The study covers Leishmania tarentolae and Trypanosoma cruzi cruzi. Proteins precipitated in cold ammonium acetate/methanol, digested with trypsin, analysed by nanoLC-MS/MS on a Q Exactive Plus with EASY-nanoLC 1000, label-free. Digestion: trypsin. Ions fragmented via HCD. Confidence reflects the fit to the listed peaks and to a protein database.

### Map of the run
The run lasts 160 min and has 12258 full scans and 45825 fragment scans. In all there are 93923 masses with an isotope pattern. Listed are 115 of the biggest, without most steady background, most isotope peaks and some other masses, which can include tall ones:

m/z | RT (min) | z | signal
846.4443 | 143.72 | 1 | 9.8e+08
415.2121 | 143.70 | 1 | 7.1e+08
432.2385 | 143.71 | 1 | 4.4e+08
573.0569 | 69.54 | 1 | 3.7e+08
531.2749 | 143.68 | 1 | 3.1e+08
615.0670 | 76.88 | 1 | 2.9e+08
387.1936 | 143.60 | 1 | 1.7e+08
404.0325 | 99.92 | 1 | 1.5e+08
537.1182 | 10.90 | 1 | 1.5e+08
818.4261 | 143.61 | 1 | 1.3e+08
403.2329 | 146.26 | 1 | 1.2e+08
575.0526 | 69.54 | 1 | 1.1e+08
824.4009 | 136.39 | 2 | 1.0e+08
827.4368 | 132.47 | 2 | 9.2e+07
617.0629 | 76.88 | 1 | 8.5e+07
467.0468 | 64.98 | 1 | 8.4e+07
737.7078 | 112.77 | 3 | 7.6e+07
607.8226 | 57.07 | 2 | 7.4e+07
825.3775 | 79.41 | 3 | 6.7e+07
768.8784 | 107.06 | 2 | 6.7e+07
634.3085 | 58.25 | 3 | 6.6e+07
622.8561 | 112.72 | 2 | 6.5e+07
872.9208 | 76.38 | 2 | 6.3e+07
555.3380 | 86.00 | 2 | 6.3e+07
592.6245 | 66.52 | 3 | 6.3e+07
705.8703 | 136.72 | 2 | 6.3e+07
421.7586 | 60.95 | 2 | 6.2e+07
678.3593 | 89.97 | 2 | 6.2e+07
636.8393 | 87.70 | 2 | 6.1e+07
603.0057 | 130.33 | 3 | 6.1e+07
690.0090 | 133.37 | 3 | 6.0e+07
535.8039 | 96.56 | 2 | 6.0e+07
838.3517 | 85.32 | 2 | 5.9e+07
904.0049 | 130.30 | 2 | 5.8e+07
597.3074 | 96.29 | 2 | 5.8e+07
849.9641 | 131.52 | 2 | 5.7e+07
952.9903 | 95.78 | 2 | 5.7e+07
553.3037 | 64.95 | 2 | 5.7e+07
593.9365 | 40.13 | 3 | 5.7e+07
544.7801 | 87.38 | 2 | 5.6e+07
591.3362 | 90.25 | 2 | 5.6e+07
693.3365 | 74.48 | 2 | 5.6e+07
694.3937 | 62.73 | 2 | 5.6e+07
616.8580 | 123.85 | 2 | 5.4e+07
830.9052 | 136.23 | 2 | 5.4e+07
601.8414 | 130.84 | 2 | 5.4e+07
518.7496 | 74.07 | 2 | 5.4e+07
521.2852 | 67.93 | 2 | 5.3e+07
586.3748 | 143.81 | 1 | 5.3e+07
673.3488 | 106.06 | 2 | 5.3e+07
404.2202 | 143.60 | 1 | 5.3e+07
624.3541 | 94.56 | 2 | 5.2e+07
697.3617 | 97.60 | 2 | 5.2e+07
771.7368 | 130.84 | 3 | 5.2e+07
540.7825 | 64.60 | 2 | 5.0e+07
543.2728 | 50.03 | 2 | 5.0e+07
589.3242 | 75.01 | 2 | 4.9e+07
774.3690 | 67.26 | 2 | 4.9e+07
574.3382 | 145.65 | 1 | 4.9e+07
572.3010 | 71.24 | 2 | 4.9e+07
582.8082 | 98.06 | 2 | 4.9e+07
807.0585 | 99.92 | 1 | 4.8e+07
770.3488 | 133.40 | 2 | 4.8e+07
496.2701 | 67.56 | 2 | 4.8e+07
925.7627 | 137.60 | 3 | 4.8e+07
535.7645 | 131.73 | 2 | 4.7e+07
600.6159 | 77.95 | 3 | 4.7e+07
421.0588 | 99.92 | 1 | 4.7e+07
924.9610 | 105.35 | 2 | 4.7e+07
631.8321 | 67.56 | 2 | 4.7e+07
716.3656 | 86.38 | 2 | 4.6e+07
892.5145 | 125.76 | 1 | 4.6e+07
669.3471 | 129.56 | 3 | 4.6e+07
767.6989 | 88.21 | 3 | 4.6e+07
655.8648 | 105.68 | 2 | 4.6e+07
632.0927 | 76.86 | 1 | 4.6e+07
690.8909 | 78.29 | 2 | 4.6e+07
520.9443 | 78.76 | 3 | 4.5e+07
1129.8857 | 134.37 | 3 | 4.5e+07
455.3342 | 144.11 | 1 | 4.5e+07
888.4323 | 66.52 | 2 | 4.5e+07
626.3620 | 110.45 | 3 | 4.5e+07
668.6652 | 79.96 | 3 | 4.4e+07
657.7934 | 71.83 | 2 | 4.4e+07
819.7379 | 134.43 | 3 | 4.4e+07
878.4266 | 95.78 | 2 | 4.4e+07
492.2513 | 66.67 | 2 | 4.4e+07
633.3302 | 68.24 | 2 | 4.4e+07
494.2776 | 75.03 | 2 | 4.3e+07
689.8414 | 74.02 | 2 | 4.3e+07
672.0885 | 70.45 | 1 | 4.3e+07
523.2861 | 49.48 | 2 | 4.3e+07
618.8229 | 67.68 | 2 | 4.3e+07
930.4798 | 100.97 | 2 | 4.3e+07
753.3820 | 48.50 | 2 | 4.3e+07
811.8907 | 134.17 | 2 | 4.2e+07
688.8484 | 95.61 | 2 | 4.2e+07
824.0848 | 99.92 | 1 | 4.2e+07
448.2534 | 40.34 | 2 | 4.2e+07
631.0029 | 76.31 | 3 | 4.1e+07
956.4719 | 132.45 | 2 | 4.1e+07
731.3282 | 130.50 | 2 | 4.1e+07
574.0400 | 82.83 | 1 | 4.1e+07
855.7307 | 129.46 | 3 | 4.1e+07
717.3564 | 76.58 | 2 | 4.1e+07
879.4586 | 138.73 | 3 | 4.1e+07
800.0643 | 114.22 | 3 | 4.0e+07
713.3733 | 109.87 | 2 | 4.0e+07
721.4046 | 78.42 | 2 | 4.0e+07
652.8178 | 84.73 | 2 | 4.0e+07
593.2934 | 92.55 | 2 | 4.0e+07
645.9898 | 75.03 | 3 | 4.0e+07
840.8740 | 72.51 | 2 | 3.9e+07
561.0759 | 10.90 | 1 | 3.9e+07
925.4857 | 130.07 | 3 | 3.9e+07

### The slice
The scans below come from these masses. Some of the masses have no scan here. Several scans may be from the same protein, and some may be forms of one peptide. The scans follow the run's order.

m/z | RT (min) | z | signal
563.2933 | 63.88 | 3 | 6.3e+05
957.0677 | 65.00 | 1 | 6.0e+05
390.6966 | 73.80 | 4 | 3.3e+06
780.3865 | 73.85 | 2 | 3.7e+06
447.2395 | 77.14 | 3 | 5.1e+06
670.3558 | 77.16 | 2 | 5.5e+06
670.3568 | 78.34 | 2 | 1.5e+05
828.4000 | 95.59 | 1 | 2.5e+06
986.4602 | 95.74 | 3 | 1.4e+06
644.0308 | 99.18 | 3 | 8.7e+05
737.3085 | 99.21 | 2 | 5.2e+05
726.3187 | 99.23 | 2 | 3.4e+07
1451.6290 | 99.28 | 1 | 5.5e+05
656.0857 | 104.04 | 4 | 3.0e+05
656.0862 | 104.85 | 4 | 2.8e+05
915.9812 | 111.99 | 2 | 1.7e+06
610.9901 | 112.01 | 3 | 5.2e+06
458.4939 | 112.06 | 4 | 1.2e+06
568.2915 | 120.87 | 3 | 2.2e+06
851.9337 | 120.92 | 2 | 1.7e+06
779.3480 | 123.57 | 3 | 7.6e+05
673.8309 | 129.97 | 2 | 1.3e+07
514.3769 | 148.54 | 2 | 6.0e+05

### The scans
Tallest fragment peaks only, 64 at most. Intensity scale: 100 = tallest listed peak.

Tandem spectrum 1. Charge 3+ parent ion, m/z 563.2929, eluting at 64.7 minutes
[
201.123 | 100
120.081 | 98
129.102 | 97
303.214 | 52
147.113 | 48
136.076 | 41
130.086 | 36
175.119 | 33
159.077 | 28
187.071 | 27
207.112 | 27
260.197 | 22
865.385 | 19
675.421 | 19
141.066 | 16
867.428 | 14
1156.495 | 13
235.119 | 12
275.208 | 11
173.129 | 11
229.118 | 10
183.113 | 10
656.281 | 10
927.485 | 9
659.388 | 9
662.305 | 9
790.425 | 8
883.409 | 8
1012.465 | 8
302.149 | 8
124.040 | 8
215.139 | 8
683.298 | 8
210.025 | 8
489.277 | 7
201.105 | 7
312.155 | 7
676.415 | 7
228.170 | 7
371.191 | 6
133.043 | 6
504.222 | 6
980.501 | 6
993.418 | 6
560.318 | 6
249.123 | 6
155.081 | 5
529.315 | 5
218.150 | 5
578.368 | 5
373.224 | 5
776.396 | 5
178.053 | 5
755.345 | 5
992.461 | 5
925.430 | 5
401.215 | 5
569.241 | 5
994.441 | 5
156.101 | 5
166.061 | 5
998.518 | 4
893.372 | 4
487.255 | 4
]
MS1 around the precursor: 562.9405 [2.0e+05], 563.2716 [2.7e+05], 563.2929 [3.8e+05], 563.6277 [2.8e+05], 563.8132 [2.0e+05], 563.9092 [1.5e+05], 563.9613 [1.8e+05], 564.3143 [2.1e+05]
Likeliest peptide: GEFPHGMKEPGFVKK 0.85
Source protein: Uncharacterized protein (LtaPh_3032700, A0A640KMK1)
Peak labels: F immonium = 120.081, y1-H2O = 129.102, y1-NH3 = 130.086, y1 = 147.113, a2 = 159.077, b2 = 187.071, y2 = 275.208, int(PGF) = 302.149, int(PGFVK) = 529.315, y5 = 578.368, y6 = 675.421
Looks chimeric with: DLYFRTDSEAADKR [z=3] - y1 = 175.119, b2 = 229.118, y2 = 303.214, y4 = 489.277, y5 = 560.318, y7 = 776.396, y9 = 992.461

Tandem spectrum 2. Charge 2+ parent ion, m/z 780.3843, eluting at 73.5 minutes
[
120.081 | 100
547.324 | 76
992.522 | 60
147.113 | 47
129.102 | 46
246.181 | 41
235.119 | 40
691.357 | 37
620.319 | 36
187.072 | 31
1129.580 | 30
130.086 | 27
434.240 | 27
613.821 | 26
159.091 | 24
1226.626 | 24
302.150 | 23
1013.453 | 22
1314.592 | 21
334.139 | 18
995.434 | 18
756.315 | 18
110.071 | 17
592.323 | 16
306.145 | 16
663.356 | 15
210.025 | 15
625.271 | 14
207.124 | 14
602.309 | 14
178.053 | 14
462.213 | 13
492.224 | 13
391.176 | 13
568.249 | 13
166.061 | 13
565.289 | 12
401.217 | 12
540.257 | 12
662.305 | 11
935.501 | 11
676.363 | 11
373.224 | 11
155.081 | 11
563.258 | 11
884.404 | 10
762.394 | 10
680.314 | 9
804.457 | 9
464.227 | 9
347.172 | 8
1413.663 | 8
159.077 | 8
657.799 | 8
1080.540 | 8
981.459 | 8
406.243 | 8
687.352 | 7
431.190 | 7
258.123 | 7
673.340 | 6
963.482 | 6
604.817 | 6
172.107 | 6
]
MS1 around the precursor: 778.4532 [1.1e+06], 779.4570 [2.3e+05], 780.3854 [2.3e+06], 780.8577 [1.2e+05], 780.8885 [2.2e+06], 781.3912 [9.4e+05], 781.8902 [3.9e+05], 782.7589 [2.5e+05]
Relative to scan 1, this peptide measures about 128.10 Da lighter. Recurring here: that scan's b2 and y1. Shifted by that mass: that scan's y6 to 547.324 (y5 here).
Likeliest peptide: GEFPHGMKEPGFVK 0.99
Source protein: Uncharacterized protein (LtaPh_3032700, A0A640KMK1)
Peak labels: H immonium = 110.071, F immonium = 120.081, y1-H2O = 129.102, y1-NH3 = 130.086, y1 = 147.113, int(PG) = 155.081, a2 = 159.077, b2 = 187.072, int(PH-CO) = 207.124, int(PH) = 235.119, y2 = 246.181, int(PGF) = 302.150, a3 = 306.145, b3 = 334.139, int(PGFV) = 401.217, b4 = 431.190, a5 = 540.257, y5 = 547.324, y10++ = 565.289, b5 = 568.249, y11-H2O++ = 604.817, y11++ = 613.821, b6 = 625.271, b12++ = 657.799, y6 = 676.363, int(PHGMKE) = 680.314, y12++ = 687.352, b7 = 756.315, y7 = 804.457, b8 = 884.404, y8 = 935.501, y9 = 992.522, b9-H2O = 995.434, b9 = 1013.453, y10 = 1129.580, y11 = 1226.626, b12 = 1314.592, b13 = 1413.663

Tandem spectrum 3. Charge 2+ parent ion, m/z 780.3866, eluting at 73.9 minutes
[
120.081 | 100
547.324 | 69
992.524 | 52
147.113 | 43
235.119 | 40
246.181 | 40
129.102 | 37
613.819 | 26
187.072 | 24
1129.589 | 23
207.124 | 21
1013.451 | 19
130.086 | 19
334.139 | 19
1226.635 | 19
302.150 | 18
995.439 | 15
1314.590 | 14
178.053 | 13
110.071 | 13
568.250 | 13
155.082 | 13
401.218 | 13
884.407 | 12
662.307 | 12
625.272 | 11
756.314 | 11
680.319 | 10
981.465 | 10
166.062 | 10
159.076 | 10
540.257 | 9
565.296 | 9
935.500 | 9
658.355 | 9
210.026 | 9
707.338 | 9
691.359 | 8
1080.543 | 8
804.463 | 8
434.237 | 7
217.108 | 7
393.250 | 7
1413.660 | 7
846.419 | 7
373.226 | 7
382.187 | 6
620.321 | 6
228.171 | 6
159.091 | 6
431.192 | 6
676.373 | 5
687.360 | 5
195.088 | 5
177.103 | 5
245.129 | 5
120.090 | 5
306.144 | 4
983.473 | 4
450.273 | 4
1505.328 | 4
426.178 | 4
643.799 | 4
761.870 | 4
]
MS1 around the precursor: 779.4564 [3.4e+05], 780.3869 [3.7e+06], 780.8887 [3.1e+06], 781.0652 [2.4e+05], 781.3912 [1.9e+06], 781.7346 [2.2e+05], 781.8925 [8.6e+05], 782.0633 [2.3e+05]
Same precursor as scan 2 and at about the same time. Recurring here: scan 2's y7, y8, y9, y10, y10++, y11, y11++ and y12++.
Likeliest peptide: GEFPHGMKEPGFVK 0.99
Source protein: Uncharacterized protein (LtaPh_3032700, A0A640KMK1)
Peak labels: H immonium = 110.071, F immonium = 120.081, y1-H2O = 129.102, y1-NH3 = 130.086, y1 = 147.113, int(PG) = 155.082, a2 = 159.076, b2 = 187.072, int(HG) = 195.088, int(PH-CO) = 207.124, y2-H2O = 228.171, int(PH) = 235.119, int(FP) = 245.129, y2 = 246.181, int(PGF) = 302.150, a3 = 306.144, b3 = 334.139, int(FPH) = 382.187, y3 = 393.250, int(PGFV) = 401.218, b4 = 431.192, y4 = 450.273, a5 = 540.257, y5 = 547.324, y10++ = 565.296, b5 = 568.250, y11++ = 613.819, b6 = 625.272, y6-H2O = 658.355, y6 = 676.373, int(PHGMKE) = 680.319, y12++ = 687.360, b13++ = 707.338, b7 = 756.314, y7 = 804.463, b8 = 884.407, y8 = 935.500, y9 = 992.524, b9-H2O = 995.439, b9 = 1013.451, y10 = 1129.589, y11 = 1226.635, b12 = 1314.590, b13 = 1413.660

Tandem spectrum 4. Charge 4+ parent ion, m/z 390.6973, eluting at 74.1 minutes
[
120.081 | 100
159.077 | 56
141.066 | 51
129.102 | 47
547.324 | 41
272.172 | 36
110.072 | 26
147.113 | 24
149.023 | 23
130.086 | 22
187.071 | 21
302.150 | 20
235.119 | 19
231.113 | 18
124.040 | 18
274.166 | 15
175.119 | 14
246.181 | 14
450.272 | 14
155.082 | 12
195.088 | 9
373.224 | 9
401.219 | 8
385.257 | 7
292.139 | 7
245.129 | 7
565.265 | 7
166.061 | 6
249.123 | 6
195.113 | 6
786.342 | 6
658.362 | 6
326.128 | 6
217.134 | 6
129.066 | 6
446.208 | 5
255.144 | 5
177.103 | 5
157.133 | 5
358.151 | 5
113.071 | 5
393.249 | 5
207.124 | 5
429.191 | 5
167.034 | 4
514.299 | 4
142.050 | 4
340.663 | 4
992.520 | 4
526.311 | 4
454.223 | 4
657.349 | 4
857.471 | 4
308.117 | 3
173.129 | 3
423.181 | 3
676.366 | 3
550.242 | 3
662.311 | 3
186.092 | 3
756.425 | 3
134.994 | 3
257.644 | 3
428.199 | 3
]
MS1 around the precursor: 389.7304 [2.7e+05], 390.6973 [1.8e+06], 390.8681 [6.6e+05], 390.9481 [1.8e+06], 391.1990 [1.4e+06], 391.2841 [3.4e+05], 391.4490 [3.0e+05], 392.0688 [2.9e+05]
Same neutral mass as scan 3, at another charge and at about the same time. The peaks in common include scan 3's b2, y1, y2, y3, y4, y5, y6 and y9.
Likeliest peptide: GEFPHGMKEPGFVK 0.99
Source protein: Uncharacterized protein (LtaPh_3032700, A0A640KMK1)
Peak labels: H immonium = 110.072, F immonium = 120.081, y1-H2O = 129.102, y1-NH3 = 130.086, y1 = 147.113, int(PG) = 155.082, a2 = 159.077, b2 = 187.071, int(HG) = 195.088, int(PH-CO) = 207.124, int(FP-CO) = 217.134, int(PH) = 235.119, int(FP) = 245.129, y2 = 246.181, y5++ = 274.166, int(PHG) = 292.139, int(PGF) = 302.150, int(HGM) = 326.128, y3 = 393.249, int(PGFV) = 401.219, int(PHGM) = 423.181, int(GMKE) = 446.208, y4 = 450.272, int(HGMK) = 454.223, y5 = 547.324, b5-H2O = 550.242, y6-H2O = 658.362, y6 = 676.366, y9 = 992.520

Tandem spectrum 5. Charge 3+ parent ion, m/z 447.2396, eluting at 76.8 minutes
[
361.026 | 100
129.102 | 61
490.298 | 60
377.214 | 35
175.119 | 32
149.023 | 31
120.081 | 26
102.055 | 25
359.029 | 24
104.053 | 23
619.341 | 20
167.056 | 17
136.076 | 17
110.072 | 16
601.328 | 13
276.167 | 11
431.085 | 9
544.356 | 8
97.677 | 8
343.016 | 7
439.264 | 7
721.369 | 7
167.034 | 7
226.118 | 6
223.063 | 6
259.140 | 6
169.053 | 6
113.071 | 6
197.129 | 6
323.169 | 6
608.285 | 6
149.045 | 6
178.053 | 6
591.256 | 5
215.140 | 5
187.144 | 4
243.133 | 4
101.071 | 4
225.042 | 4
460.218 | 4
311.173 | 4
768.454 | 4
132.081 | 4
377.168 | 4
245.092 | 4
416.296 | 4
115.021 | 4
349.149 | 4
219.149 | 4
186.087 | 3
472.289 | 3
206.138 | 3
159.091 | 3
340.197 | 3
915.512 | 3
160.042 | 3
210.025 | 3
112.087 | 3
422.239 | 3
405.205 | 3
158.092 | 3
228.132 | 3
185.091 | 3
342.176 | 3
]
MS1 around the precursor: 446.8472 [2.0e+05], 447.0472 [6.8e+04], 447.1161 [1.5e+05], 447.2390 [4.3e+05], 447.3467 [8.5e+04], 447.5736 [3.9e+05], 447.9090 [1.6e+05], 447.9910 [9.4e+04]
Likeliest peptide: MKYANLELTTR 0.98
Source protein: Uncharacterized protein (LtaPh_3032700, A0A640KMK1)
Peak labels: E immonium = 102.055, M immonium = 104.053, R-NH3 immonium = 112.087, Y immonium = 136.076, y1-NH3 = 158.092, y1 = 175.119, y2-NH3 = 259.140, y2 = 276.167, int(YAN) = 349.149, y3 = 377.214, y4-H2O = 472.289, y4 = 490.298, b5-NH3 = 591.256, y5-H2O = 601.328, b5 = 608.285, y5 = 619.341, b6 = 721.369

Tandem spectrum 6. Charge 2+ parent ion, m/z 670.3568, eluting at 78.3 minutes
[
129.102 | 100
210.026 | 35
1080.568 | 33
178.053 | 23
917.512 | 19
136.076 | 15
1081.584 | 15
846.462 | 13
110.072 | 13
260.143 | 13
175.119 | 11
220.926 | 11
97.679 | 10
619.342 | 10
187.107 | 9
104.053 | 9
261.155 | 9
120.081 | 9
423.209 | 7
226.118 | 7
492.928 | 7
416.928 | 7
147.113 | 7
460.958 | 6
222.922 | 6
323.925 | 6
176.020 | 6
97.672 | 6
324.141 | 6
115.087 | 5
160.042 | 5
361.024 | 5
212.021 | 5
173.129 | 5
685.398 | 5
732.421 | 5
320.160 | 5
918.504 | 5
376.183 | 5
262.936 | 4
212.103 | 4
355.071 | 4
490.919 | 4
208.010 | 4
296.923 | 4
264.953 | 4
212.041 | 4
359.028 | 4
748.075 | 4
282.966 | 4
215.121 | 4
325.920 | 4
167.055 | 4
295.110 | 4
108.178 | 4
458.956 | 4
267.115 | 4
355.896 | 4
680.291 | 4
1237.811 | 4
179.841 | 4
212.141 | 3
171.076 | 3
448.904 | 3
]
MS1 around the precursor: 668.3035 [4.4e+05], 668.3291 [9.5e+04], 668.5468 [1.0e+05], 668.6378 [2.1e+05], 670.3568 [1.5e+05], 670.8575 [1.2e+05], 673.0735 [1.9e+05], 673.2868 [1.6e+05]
Likeliest peptide: MKYANLELTTR 0.99
Source protein: Uncharacterized protein (LtaPh_3032700, A0A640KMK1)
Peak labels: M immonium = 104.053, Y immonium = 136.076, y1 = 175.119, b2 = 260.143, b3 = 423.209, y5 = 619.342, y6 = 732.421, y7 = 846.462, y8 = 917.512, y9 = 1080.568

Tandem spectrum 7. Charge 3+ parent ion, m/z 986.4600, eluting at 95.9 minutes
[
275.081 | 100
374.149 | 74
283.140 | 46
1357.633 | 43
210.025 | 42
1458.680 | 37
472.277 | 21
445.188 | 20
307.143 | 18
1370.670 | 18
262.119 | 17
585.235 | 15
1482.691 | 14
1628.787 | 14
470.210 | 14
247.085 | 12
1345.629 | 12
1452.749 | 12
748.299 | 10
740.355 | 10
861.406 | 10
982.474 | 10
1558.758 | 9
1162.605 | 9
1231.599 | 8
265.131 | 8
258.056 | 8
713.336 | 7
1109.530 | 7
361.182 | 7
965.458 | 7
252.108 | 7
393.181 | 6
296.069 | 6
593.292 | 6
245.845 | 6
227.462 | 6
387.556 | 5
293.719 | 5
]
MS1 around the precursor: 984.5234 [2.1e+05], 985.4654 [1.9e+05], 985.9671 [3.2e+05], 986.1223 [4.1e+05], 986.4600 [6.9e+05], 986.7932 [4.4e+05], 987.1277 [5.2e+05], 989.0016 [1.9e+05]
Likeliest peptide: no peptide assigned

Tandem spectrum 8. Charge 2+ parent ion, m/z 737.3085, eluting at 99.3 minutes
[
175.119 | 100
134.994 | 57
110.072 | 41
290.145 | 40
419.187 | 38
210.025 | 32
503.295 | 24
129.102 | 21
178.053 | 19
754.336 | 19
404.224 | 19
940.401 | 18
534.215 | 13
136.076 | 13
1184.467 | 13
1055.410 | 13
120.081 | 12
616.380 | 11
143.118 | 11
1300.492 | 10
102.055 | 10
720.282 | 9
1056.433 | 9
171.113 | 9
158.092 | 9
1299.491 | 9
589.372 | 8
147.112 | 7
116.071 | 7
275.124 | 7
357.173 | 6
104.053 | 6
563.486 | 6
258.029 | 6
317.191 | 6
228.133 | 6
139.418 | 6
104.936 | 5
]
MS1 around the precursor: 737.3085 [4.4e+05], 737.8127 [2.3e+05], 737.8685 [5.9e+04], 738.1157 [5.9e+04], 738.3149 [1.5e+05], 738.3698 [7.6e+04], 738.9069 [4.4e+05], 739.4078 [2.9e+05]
Likeliest peptide: LGEGIFDADDEDR with a sodium ion in place of a proton (+21.982 Da) (unlocalised) 0.90
Source protein: Uncharacterized protein (LtaPh_3032700, A0A640KMK1)
Peak labels: E immonium = 102.055, F immonium = 120.081, a2 = 143.118, y1-NH3 = 158.092, b2 = 171.113, y1 = 175.119, y2 = 290.145, b4 = 357.173, y3 = 419.187, y4 = 534.215, y6 = 720.282, b7 = 754.336, b9 = 940.401, b11 = 1184.467, b12 = 1299.491, b12 M+1 = 1300.492

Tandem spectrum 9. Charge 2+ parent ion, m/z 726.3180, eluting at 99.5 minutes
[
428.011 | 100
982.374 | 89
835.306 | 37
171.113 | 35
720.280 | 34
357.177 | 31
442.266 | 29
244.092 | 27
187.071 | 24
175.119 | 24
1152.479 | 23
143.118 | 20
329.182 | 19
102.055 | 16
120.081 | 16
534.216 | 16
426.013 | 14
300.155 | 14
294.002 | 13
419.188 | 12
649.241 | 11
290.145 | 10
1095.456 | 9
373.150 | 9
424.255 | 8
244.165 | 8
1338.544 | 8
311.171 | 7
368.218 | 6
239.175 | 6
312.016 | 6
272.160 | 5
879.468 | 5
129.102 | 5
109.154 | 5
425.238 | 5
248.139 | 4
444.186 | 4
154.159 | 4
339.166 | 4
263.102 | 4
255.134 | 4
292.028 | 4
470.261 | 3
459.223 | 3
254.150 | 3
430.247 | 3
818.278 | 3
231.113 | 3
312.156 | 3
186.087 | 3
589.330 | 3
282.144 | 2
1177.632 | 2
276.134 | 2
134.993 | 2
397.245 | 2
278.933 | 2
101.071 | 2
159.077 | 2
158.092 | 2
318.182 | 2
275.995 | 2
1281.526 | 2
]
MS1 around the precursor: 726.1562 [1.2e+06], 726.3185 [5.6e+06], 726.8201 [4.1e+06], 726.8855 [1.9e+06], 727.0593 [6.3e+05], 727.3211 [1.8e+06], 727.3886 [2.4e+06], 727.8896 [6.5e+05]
Against scan 8, the neutral mass is about 21.98 Da lighter. Shared peaks include scan 8's b2, b4, y1, y2, y3, y4 and y6.
Likeliest peptide: LGEGIFDADDEDR 0.99
Source protein: Uncharacterized protein (LtaPh_3032700, A0A640KMK1)
Peak labels: E immonium = 102.055, F immonium = 120.081, a2 = 143.118, y1-NH3 = 158.092, int(GE-CO) = 159.077, b2 = 171.113, y1 = 175.119, int(GE) = 187.071, int(GEG) = 244.092, int(FD) = 263.102, a3 = 272.160, b3-H2O = 282.144, y2 = 290.145, b3 = 300.155, int(GIF) = 318.182, a4 = 329.182, b4-H2O = 339.166, b4 = 357.177, y3 = 419.188, a5 = 442.266, b5 = 470.261, y4 = 534.216, y5 = 649.241, y6 = 720.280, y7-NH3 = 818.278, y7 = 835.306, y8 = 982.374, y9 = 1095.456, y10 = 1152.479, y11 = 1281.526, y12 = 1338.544

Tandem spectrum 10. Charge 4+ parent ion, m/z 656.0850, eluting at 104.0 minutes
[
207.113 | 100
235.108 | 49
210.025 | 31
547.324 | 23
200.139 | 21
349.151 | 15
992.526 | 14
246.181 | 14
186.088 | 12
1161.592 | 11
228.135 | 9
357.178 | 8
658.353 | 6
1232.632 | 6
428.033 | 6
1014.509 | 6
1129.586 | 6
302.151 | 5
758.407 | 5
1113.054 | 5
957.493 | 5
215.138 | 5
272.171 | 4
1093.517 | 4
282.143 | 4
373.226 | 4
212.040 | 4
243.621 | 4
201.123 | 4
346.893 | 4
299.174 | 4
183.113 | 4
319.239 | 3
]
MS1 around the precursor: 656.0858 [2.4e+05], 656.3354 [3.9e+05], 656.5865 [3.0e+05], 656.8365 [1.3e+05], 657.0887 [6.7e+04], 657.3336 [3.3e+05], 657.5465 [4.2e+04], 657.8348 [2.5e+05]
Against scan 4, this peptide measures about 1061.55 Da heavier. Recurring here: that scan's y2, y5 and y9.
Likeliest peptide: YANLELTTRGEFPHGMKEPGFVK 0.90
Source protein: Uncharacterized protein (LtaPh_3032700, A0A640KMK1)
Peak labels: int(AN) = 186.088, int(NL-CO) = 200.139, a2 = 207.113, int(LT) = 215.138, int(NL) = 228.135, b2 = 235.108, y2 = 246.181, int(ANL) = 299.174, int(PGF) = 302.151, b3 = 349.151, int(NLE) = 357.178, y5 = 547.324, y6-H2O = 658.353, y20+++ = 758.407, y9 = 992.526, y10 = 1129.586

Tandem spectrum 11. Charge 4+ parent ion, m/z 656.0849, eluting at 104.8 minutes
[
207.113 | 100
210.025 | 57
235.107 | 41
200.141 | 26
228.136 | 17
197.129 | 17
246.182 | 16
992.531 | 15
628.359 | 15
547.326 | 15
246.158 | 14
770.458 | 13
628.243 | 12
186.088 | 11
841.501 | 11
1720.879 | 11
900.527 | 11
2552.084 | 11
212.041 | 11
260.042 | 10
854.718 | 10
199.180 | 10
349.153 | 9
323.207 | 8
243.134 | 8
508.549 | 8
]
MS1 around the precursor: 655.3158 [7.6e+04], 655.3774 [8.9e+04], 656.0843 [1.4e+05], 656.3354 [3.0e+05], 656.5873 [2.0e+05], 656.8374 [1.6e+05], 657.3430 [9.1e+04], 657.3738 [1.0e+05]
Same precursor as scan 10. Shared peaks include that scan's b2, b3, y2, y5 and y9.
Likeliest peptide: YANLELTTRGEFPHGMKEPGFVK 0.90
Source protein: Uncharacterized protein (LtaPh_3032700, A0A640KMK1)
Peak labels: int(AN) = 186.088, y3++ = 197.129, int(NL-CO) = 200.141, a2 = 207.113, int(NL) = 228.136, b2 = 235.107, int(LE) = 243.134, y2 = 246.182, b3 = 349.153, y5 = 547.326, y9 = 992.531

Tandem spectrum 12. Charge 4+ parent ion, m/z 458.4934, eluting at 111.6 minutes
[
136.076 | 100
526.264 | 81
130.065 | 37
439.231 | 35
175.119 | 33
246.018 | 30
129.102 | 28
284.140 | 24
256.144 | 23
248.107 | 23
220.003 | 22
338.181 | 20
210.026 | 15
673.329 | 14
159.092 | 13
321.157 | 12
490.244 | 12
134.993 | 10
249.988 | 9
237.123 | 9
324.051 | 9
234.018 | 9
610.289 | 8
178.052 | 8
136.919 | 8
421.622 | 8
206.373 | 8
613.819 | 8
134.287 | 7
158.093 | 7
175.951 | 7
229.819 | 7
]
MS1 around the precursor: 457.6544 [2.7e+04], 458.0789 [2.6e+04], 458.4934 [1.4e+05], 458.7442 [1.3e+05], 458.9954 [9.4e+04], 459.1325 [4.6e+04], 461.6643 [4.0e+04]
Likeliest peptide: KLDKNIPWYFSTYR 0.90
Source protein: Uncharacterized protein (LtaPh_3032700, A0A640KMK1)
Peak labels: Y immonium = 136.076, y1-NH3 = 158.093, W immonium = 159.092, y1 = 175.119, int(PW-CO) = 256.144, int(PW) = 284.140, y2-NH3 = 321.157, y2 = 338.181, y3 = 439.231, y4 = 526.264, y5 = 673.329

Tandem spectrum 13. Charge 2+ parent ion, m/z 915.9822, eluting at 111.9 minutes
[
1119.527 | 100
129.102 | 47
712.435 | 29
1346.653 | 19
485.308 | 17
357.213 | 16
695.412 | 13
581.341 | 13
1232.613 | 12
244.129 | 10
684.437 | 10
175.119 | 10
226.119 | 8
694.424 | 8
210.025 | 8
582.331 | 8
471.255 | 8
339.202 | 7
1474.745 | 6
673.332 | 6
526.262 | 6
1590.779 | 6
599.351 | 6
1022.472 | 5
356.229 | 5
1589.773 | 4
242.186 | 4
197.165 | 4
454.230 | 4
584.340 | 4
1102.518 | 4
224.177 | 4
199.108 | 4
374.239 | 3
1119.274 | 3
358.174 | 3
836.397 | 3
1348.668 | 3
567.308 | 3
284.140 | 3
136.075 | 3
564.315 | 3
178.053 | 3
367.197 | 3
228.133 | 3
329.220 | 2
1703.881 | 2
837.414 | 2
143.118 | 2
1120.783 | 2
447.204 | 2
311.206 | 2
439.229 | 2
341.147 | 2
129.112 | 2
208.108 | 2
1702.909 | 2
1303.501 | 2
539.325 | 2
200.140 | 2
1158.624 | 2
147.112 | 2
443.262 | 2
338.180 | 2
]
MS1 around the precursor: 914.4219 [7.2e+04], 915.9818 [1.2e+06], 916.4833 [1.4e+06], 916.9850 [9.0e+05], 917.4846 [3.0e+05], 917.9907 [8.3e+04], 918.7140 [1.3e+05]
The same neutral mass as scan 12, at another charge and at about the same time. The peaks in common include that scan's y1, y2, y3, y4 and y5.
Likeliest peptide: KLDKNIPWYFSTYR 0.99
Source protein: Uncharacterized protein (LtaPh_3032700, A0A640KMK1)
Peak labels: R immonium = 129.112, Y immonium = 136.075, y1 = 175.119, int(NI-CO) = 200.140, b2-H2O = 224.177, int(NI) = 228.133, b2 = 242.186, int(DK) = 244.129, int(PW) = 284.140, a3 = 329.220, y2 = 338.180, b3-H2O = 339.202, int(KNI) = 356.229, b3 = 357.213, int(DKN) = 358.174, y3 = 439.229, int(PWY) = 447.204, int(LDKN) = 471.255, b4 = 485.308, y4 = 526.262, b5-H2O = 581.341, b5 = 599.351, y5 = 673.332, a6 = 684.437, b6-H2O = 694.424, b6-NH3 = 695.412, b6 = 712.435, y6 = 836.397, y7 = 1022.472, y8 = 1119.527, b9 = 1158.624, y9 = 1232.613, y10 = 1346.653, y11 = 1474.745, y12 = 1589.773, y12 M+1 = 1590.779

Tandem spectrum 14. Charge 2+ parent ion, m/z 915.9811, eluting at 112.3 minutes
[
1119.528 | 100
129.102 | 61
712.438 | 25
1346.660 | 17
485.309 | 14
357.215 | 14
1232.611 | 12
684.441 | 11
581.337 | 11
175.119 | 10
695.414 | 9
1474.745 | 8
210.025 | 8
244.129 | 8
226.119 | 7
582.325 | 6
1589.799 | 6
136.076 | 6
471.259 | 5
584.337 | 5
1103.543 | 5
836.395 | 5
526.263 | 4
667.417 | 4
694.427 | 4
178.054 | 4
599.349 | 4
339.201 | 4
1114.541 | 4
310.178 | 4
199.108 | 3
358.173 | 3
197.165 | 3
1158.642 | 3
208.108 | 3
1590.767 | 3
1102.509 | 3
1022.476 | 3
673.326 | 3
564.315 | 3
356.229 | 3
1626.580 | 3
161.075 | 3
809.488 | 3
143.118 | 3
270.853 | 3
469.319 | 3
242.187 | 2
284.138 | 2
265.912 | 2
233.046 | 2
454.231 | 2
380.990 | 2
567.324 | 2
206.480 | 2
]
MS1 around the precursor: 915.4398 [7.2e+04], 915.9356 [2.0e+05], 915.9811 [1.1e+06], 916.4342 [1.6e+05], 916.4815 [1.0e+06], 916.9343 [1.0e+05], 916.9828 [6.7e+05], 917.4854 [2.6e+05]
Same precursor as scan 13 and at about the same time. Recurring here: scan 13's y4, y5, y6, y7, y8, y9, y10 and y11.
Likeliest peptide: KLDKNIPWYFSTYR 0.99
Source protein: Uncharacterized protein (LtaPh_3032700, A0A640KMK1)
Peak labels: Y immonium = 136.076, y1 = 175.119, b2 = 242.187, int(DK) = 244.129, int(PW) = 284.138, b3-H2O = 339.201, int(KNI) = 356.229, b3 = 357.215, int(DKN) = 358.173, int(LDKN) = 471.259, b4 = 485.309, y4 = 526.263, b5-H2O = 581.337, b5-NH3 = 582.325, b5 = 599.349, y5 = 673.326, a6 = 684.441, b6-H2O = 694.427, b6-NH3 = 695.414, b6 = 712.438, b7 = 809.488, y6 = 836.395, y7 = 1022.476, y8-NH3 = 1102.509, y8 = 1119.528, b9 = 1158.642, y9 = 1232.611, y10 = 1346.660, y11 = 1474.745

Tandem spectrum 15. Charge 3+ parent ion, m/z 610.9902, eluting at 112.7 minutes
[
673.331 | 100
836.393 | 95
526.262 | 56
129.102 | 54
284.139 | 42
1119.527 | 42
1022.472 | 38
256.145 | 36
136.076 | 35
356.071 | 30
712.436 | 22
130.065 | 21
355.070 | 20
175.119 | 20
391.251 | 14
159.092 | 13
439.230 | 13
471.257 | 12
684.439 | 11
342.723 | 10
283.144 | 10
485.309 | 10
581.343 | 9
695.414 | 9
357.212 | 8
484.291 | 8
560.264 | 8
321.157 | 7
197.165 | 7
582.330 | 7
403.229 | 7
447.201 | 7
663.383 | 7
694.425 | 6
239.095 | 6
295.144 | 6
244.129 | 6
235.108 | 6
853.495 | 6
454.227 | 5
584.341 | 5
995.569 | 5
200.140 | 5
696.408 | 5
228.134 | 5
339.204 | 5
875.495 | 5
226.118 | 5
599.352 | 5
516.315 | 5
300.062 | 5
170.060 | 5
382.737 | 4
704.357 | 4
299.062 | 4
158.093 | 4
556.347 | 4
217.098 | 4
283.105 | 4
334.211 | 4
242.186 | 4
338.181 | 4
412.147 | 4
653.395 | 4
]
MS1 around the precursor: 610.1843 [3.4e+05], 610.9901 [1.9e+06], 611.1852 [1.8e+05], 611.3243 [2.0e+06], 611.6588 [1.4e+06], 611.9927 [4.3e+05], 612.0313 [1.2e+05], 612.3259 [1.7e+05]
Same neutral mass as scan 13, at another charge. The peaks in common include scan 13's y1, y2, y3, y4, y5, y6, y7 and y8.
Likeliest peptide: KLDKNIPWYFSTYR 0.99
Source protein: Uncharacterized protein (LtaPh_3032700, A0A640KMK1)
Peak labels: Y immonium = 136.076, y1-NH3 = 158.093, W immonium = 159.092, y1 = 175.119, int(NI-CO) = 200.140, int(FS-H2O) = 217.098, int(NI) = 228.134, int(FS) = 235.108, b2 = 242.186, int(DK) = 244.129, int(PW-CO) = 256.145, int(PW) = 284.139, y2-NH3 = 321.157, y2 = 338.181, b3-H2O = 339.204, b3 = 357.212, y3 = 439.230, int(PWY) = 447.201, int(LDKN) = 471.257, b4 = 485.309, y4 = 526.262, y8++ = 560.264, b5-H2O = 581.343, b5-NH3 = 582.330, b5 = 599.352, y5 = 673.331, a6 = 684.439, b6-H2O = 694.425, b6-NH3 = 695.414, b6 = 712.436, y6 = 836.393, b8 = 995.569, y7 = 1022.472, y8 = 1119.527

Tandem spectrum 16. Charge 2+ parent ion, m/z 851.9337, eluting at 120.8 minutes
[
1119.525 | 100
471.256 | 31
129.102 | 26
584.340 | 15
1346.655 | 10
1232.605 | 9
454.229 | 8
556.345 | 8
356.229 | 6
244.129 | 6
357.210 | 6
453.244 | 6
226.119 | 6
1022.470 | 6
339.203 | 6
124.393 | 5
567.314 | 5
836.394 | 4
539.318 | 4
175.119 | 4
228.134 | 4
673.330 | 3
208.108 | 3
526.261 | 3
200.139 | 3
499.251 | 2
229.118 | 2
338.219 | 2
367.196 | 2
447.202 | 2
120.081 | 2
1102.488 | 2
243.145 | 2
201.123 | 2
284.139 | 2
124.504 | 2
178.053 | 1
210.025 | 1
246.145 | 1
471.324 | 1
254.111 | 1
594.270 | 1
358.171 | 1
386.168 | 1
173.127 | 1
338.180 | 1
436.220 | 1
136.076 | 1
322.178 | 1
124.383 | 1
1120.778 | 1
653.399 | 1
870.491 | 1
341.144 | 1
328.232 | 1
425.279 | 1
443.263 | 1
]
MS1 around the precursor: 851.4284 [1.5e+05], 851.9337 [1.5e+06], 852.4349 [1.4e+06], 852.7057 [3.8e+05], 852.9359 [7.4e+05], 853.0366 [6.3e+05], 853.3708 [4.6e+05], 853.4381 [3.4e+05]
Relative to scan 12, this peptide measures about 128.09 Da lighter. Recurring here: that scan's y1, y2, y4 and y5.
Likeliest peptide: LDKNIPWYFSTYR 0.99
Source protein: Uncharacterized protein (LtaPh_3032700, A0A640KMK1)
Peak labels: F immonium = 120.081, Y immonium = 136.076, y1 = 175.119, int(NI-CO) = 200.139, a2 = 201.123, int(NI) = 228.134, b2 = 229.118, int(KN) = 243.145, int(DK) = 244.129, int(PW) = 284.139, y2 = 338.180, b3-H2O = 339.203, int(KNI) = 356.229, b3 = 357.210, int(DKN) = 358.171, a4 = 443.263, int(PWY) = 447.202, b4-H2O = 453.244, b4-NH3 = 454.229, b4 = 471.256, y4 = 526.261, a5 = 556.345, b5-NH3 = 567.314, b5 = 584.340, int(PWYF) = 594.270, y5 = 673.330, y6 = 836.394, y7 = 1022.470, y8 = 1119.525, y9 = 1232.605, y10 = 1346.655

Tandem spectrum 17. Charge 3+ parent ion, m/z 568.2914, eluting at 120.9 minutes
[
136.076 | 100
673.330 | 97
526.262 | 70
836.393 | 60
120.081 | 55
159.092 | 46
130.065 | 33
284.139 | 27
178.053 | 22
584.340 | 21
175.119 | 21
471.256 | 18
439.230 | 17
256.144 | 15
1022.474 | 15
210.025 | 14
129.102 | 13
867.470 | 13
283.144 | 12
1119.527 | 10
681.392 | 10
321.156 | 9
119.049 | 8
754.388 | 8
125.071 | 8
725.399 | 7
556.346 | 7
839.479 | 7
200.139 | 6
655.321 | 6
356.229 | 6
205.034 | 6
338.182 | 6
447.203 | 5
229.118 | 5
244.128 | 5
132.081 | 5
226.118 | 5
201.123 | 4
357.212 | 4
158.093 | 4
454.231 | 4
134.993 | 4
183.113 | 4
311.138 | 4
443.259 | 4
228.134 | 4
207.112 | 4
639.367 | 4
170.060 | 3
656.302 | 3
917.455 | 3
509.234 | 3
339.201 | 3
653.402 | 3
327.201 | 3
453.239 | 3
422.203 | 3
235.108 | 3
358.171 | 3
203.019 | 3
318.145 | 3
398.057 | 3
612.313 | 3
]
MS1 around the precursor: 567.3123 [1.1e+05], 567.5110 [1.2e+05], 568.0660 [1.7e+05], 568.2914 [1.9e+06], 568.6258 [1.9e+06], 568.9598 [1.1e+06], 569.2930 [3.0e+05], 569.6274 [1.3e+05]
Same neutral mass as scan 16, at another charge and at about the same time. The peaks in common include scan 16's b5, y1, y2, y4, y5, y6, y7 and y8.
Likeliest peptide: LDKNIPWYFSTYR 0.99
Source protein: Uncharacterized protein (LtaPh_3032700, A0A640KMK1)
Peak labels: F immonium = 120.081, Y immonium = 136.076, y1-NH3 = 158.093, W immonium = 159.092, y1 = 175.119, int(NI-CO) = 200.139, a2 = 201.123, int(FS-CO) = 207.112, int(NI) = 228.134, b2 = 229.118, int(FS) = 235.108, int(DK) = 244.128, int(PW-CO) = 256.144, int(YF-CO) = 283.144, int(PW) = 284.139, int(YF) = 311.138, y2-NH3 = 321.156, y2 = 338.182, b3-H2O = 339.201, int(KNI) = 356.229, b3 = 357.212, int(DKN) = 358.171, y3-NH3 = 422.203, y3 = 439.230, a4 = 443.259, int(PWY) = 447.203, b4-NH3 = 454.231, b4 = 471.256, y4-NH3 = 509.234, y4 = 526.262, a5 = 556.346, b5 = 584.340, a6 = 653.402, y5-H2O = 655.321, y5-NH3 = 656.302, y5 = 673.330, b6 = 681.392, y6 = 836.393, a7 = 839.479, b7 = 867.470, y7 = 1022.474, y8 = 1119.527

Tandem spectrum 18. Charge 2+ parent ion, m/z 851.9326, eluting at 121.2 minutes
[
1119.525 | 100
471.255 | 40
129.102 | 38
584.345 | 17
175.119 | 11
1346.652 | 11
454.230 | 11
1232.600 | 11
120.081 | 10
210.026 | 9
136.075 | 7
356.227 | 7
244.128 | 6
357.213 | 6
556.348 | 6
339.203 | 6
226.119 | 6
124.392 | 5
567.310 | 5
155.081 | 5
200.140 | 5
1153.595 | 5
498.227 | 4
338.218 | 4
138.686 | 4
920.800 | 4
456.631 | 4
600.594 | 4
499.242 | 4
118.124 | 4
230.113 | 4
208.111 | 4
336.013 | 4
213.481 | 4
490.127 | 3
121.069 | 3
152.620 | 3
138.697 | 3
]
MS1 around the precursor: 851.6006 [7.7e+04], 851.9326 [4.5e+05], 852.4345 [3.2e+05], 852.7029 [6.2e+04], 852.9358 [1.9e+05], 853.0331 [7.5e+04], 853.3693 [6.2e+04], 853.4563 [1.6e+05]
Same neutral mass as scan 17, at another charge and at about the same time. Recurring here: that scan's b3, b4, b5, y1 and y8.
Likeliest peptide: LDKNIPWYFSTYR 0.90
Source protein: Uncharacterized protein (LtaPh_3032700, A0A640KMK1)
Peak labels: F immonium = 120.081, Y immonium = 136.075, y1 = 175.119, int(DK) = 244.128, b3-H2O = 339.203, int(KNI) = 356.227, b3 = 357.213, b4-NH3 = 454.230, b4 = 471.255, a5 = 556.348, b5-NH3 = 567.310, b5 = 584.345, y8 = 1119.525, y9 = 1232.600, y10 = 1346.652

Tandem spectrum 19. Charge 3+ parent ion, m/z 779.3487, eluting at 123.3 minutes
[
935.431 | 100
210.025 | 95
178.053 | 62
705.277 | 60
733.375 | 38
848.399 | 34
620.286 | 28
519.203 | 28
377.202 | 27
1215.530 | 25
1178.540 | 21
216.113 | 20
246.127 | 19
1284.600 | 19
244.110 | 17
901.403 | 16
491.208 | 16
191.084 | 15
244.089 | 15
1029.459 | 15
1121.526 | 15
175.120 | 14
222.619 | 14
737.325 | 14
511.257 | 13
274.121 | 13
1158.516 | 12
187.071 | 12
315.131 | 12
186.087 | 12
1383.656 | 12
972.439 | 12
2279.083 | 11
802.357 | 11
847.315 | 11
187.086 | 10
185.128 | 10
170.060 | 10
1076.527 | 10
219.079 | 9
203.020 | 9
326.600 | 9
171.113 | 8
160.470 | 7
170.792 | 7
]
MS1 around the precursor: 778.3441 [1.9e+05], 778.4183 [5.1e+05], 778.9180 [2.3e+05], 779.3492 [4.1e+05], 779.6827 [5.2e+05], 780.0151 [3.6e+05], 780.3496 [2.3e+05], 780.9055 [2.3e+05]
Likeliest peptide: SMYHWPVAGEGWSDLNETEK 0.99
Source protein: Uncharacterized protein (LtaPh_3032700, A0A640KMK1)
Peak labels: int(VA) = 171.113, int(GE) = 187.071, a2 = 191.084, b2 = 219.079, int(AGEG) = 315.131, y3 = 377.202, a4 = 491.208, b4 = 519.203, y5 = 620.286, b5 = 705.277, y6 = 733.375, y7 = 848.399, b7 = 901.403, y8 = 935.431, b8 = 972.439, b9 = 1029.459, y9 = 1121.526, b10 = 1158.516, y10 = 1178.540, b11 = 1215.530

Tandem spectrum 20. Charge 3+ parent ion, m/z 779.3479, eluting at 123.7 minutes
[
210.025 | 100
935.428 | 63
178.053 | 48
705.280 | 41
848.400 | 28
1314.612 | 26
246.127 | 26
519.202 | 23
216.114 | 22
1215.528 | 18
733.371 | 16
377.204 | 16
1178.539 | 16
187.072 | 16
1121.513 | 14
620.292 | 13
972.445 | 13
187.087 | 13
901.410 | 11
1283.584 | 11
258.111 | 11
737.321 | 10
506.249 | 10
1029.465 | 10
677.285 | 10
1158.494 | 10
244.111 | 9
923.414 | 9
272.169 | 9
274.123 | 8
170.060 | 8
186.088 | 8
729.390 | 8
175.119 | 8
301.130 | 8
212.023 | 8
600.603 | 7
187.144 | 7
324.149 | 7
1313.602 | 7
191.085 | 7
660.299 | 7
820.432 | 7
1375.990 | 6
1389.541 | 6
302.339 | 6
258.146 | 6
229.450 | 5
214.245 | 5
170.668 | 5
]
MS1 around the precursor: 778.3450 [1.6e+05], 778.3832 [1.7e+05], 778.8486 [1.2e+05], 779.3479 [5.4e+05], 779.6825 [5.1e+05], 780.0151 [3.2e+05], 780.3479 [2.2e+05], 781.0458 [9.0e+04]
Same precursor as scan 19 and at about the same time. Shared peaks include that scan's b11, y3, y5, y6, y7, y8, y9 and y10.
Likeliest peptide: SMYHWPVAGEGWSDLNETEK 0.99
Source protein: Uncharacterized protein (LtaPh_3032700, A0A640KMK1)
Peak labels: int(GE) = 187.072, a2 = 191.085, int(GW-CO) = 216.114, int(GW) = 244.111, int(AGE) = 258.111, y2-H2O = 258.146, int(YH) = 301.130, int(HW) = 324.149, y3 = 377.204, y4 = 506.249, b4 = 519.202, y5 = 620.292, a5 = 677.285, b5 = 705.280, y6 = 733.371, y7 = 848.400, b7 = 901.410, y8 = 935.428, b8 = 972.445, b9 = 1029.465, y9 = 1121.513, b10 = 1158.494, y10 = 1178.539, b11 = 1215.528

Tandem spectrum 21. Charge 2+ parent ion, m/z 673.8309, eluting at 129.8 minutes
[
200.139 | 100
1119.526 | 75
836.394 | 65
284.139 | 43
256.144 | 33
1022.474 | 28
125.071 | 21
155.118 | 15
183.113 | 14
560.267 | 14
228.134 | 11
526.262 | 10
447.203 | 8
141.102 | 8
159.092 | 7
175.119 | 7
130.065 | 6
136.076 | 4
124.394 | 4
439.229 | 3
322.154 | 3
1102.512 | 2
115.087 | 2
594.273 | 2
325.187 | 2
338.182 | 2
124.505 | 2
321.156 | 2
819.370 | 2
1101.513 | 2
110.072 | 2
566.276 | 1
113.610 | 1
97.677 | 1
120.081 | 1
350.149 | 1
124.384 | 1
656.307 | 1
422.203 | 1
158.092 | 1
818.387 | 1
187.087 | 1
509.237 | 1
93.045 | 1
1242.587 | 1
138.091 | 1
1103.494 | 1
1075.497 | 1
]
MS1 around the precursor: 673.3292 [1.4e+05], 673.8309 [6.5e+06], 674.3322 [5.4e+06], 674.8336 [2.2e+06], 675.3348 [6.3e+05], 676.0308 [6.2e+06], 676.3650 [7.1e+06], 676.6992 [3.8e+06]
Compared with scan 18, the neutral mass is about 356.20 Da lighter. Shared peaks include that scan's y1 and y8. Shifted by that mass: that scan's b5 to 228.134 (b2 here).
Likeliest peptide: NIPWYFSTYR 0.99
Source protein: Uncharacterized protein (LtaPh_3032700, A0A640KMK1)
Peak labels: F immonium = 120.081, Y immonium = 136.076, y1-NH3 = 158.092, W immonium = 159.092, y1 = 175.119, a2 = 200.139, b2 = 228.134, int(PW-CO) = 256.144, int(PW) = 284.139, y2-NH3 = 321.156, int(WY-CO) = 322.154, b3 = 325.187, y2 = 338.182, int(WY) = 350.149, y3-NH3 = 422.203, y3 = 439.229, int(PWY) = 447.203, y4-NH3 = 509.237, y4 = 526.262, y8++ = 560.267, int(PWYF) = 594.273, y6-H2O = 818.387, y6-NH3 = 819.370, y6 = 836.394, y7 = 1022.474, y8-H2O = 1101.513, y8 = 1119.526

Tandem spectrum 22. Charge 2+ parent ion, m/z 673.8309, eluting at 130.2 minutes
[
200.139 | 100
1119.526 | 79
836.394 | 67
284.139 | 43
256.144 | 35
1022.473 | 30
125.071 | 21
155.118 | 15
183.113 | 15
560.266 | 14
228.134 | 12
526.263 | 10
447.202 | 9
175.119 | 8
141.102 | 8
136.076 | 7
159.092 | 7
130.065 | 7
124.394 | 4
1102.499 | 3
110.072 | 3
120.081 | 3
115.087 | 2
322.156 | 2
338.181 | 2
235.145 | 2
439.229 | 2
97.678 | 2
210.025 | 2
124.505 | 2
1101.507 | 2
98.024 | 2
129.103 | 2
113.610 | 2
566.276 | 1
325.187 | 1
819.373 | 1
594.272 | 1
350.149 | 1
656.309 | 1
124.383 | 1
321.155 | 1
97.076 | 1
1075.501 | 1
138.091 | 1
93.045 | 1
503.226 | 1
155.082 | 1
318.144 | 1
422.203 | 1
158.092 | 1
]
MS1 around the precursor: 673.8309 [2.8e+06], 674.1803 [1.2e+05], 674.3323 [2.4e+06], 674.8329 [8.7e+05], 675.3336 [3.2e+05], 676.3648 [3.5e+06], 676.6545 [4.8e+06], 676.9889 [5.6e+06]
The same precursor as scan 21 and at about the same time. The peaks in common include scan 21's y1, y2, y3, y4, y6, y7, y8 and y8++.
Likeliest peptide: NIPWYFSTYR 0.99
Source protein: Uncharacterized protein (LtaPh_3032700, A0A640KMK1)
Peak labels: F immonium = 120.081, Y immonium = 136.076, y1-NH3 = 158.092, W immonium = 159.092, y1 = 175.119, a2 = 200.139, b2 = 228.134, int(PW-CO) = 256.144, int(PW) = 284.139, y2-NH3 = 321.155, int(WY-CO) = 322.156, b3 = 325.187, y2 = 338.181, int(WY) = 350.149, y3-NH3 = 422.203, y3 = 439.229, int(PWY) = 447.202, y7-NH3++ = 503.226, y4 = 526.263, y8++ = 560.266, int(PWYF) = 594.272, y6-NH3 = 819.373, y6 = 836.394, y7 = 1022.473, y8-H2O = 1101.507, y8-NH3 = 1102.499, y8 = 1119.526

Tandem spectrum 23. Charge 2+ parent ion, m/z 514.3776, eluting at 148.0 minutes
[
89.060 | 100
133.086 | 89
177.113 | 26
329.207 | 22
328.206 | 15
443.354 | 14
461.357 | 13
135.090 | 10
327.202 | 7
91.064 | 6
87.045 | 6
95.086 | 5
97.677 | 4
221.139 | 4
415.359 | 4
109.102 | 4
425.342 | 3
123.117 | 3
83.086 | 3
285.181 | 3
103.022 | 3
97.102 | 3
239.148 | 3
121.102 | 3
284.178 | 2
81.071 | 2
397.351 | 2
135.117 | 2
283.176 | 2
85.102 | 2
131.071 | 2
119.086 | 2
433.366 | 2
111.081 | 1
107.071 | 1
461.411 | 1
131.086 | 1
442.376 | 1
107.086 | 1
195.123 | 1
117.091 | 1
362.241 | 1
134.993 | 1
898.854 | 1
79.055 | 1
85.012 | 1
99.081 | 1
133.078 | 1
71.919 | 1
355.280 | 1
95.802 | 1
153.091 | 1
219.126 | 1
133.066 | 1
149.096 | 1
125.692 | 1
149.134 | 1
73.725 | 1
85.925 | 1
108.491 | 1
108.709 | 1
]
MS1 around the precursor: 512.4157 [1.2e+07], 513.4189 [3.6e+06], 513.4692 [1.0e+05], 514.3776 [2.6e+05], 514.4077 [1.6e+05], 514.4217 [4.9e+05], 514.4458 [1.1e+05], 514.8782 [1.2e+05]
Likeliest peptide: unassigned

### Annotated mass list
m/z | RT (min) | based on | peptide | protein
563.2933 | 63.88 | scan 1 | GEFPHGMKEPGFVKK | Uncharacterized protein (A0A640KMK1)
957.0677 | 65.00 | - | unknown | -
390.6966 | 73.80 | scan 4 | GEFPHGMKEPGFVK | Uncharacterized protein (A0A640KMK1)
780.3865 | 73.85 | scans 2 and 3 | GEFPHGMKEPGFVK | Uncharacterized protein (A0A640KMK1)
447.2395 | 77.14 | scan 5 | MKYANLELTTR | Uncharacterized protein (A0A640KMK1)
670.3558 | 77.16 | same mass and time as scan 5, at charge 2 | MKYANLELTTR | Uncharacterized protein (A0A640KMK1)
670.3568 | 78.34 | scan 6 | MKYANLELTTR | Uncharacterized protein (A0A640KMK1)
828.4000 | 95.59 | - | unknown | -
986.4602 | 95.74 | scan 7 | unknown | -
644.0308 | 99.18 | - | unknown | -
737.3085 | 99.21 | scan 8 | LGEGIFDADDEDR plus a sodium ion in place of a proton (+21.982 Da), site not determined | Uncharacterized protein (A0A640KMK1)
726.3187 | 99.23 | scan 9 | LGEGIFDADDEDR | Uncharacterized protein (A0A640KMK1)
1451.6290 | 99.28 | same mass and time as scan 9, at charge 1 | LGEGIFDADDEDR | Uncharacterized protein (A0A640KMK1)
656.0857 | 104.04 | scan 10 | YANLELTTRGEFPHGMKEPGFVK | Uncharacterized protein (A0A640KMK1)
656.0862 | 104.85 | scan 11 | YANLELTTRGEFPHGMKEPGFVK | Uncharacterized protein (A0A640KMK1)
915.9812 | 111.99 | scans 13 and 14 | KLDKNIPWYFSTYR | Uncharacterized protein (A0A640KMK1)
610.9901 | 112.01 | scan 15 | KLDKNIPWYFSTYR | Uncharacterized protein (A0A640KMK1)
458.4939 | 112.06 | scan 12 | KLDKNIPWYFSTYR | Uncharacterized protein (A0A640KMK1)
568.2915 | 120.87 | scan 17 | LDKNIPWYFSTYR | Uncharacterized protein (A0A640KMK1)
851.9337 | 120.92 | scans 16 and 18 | LDKNIPWYFSTYR | Uncharacterized protein (A0A640KMK1)
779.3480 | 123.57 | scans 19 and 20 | SMYHWPVAGEGWSDLNETEK | Uncharacterized protein (A0A640KMK1)
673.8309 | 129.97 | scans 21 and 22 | NIPWYFSTYR | Uncharacterized protein (A0A640KMK1)
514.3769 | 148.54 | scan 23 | unknown | -

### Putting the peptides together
- Scans 1, 2, 3, 4, 5, 6, 8, 9, 10, 11, 12, 13, 14, 15, 16, 17, 18, 19, 20, 21 and 22: 9 peptides of Uncharacterized protein (LtaPh_3032700, A0A640KMK1). These scans cover residues 10-68 and 83-95 of its 95 residues.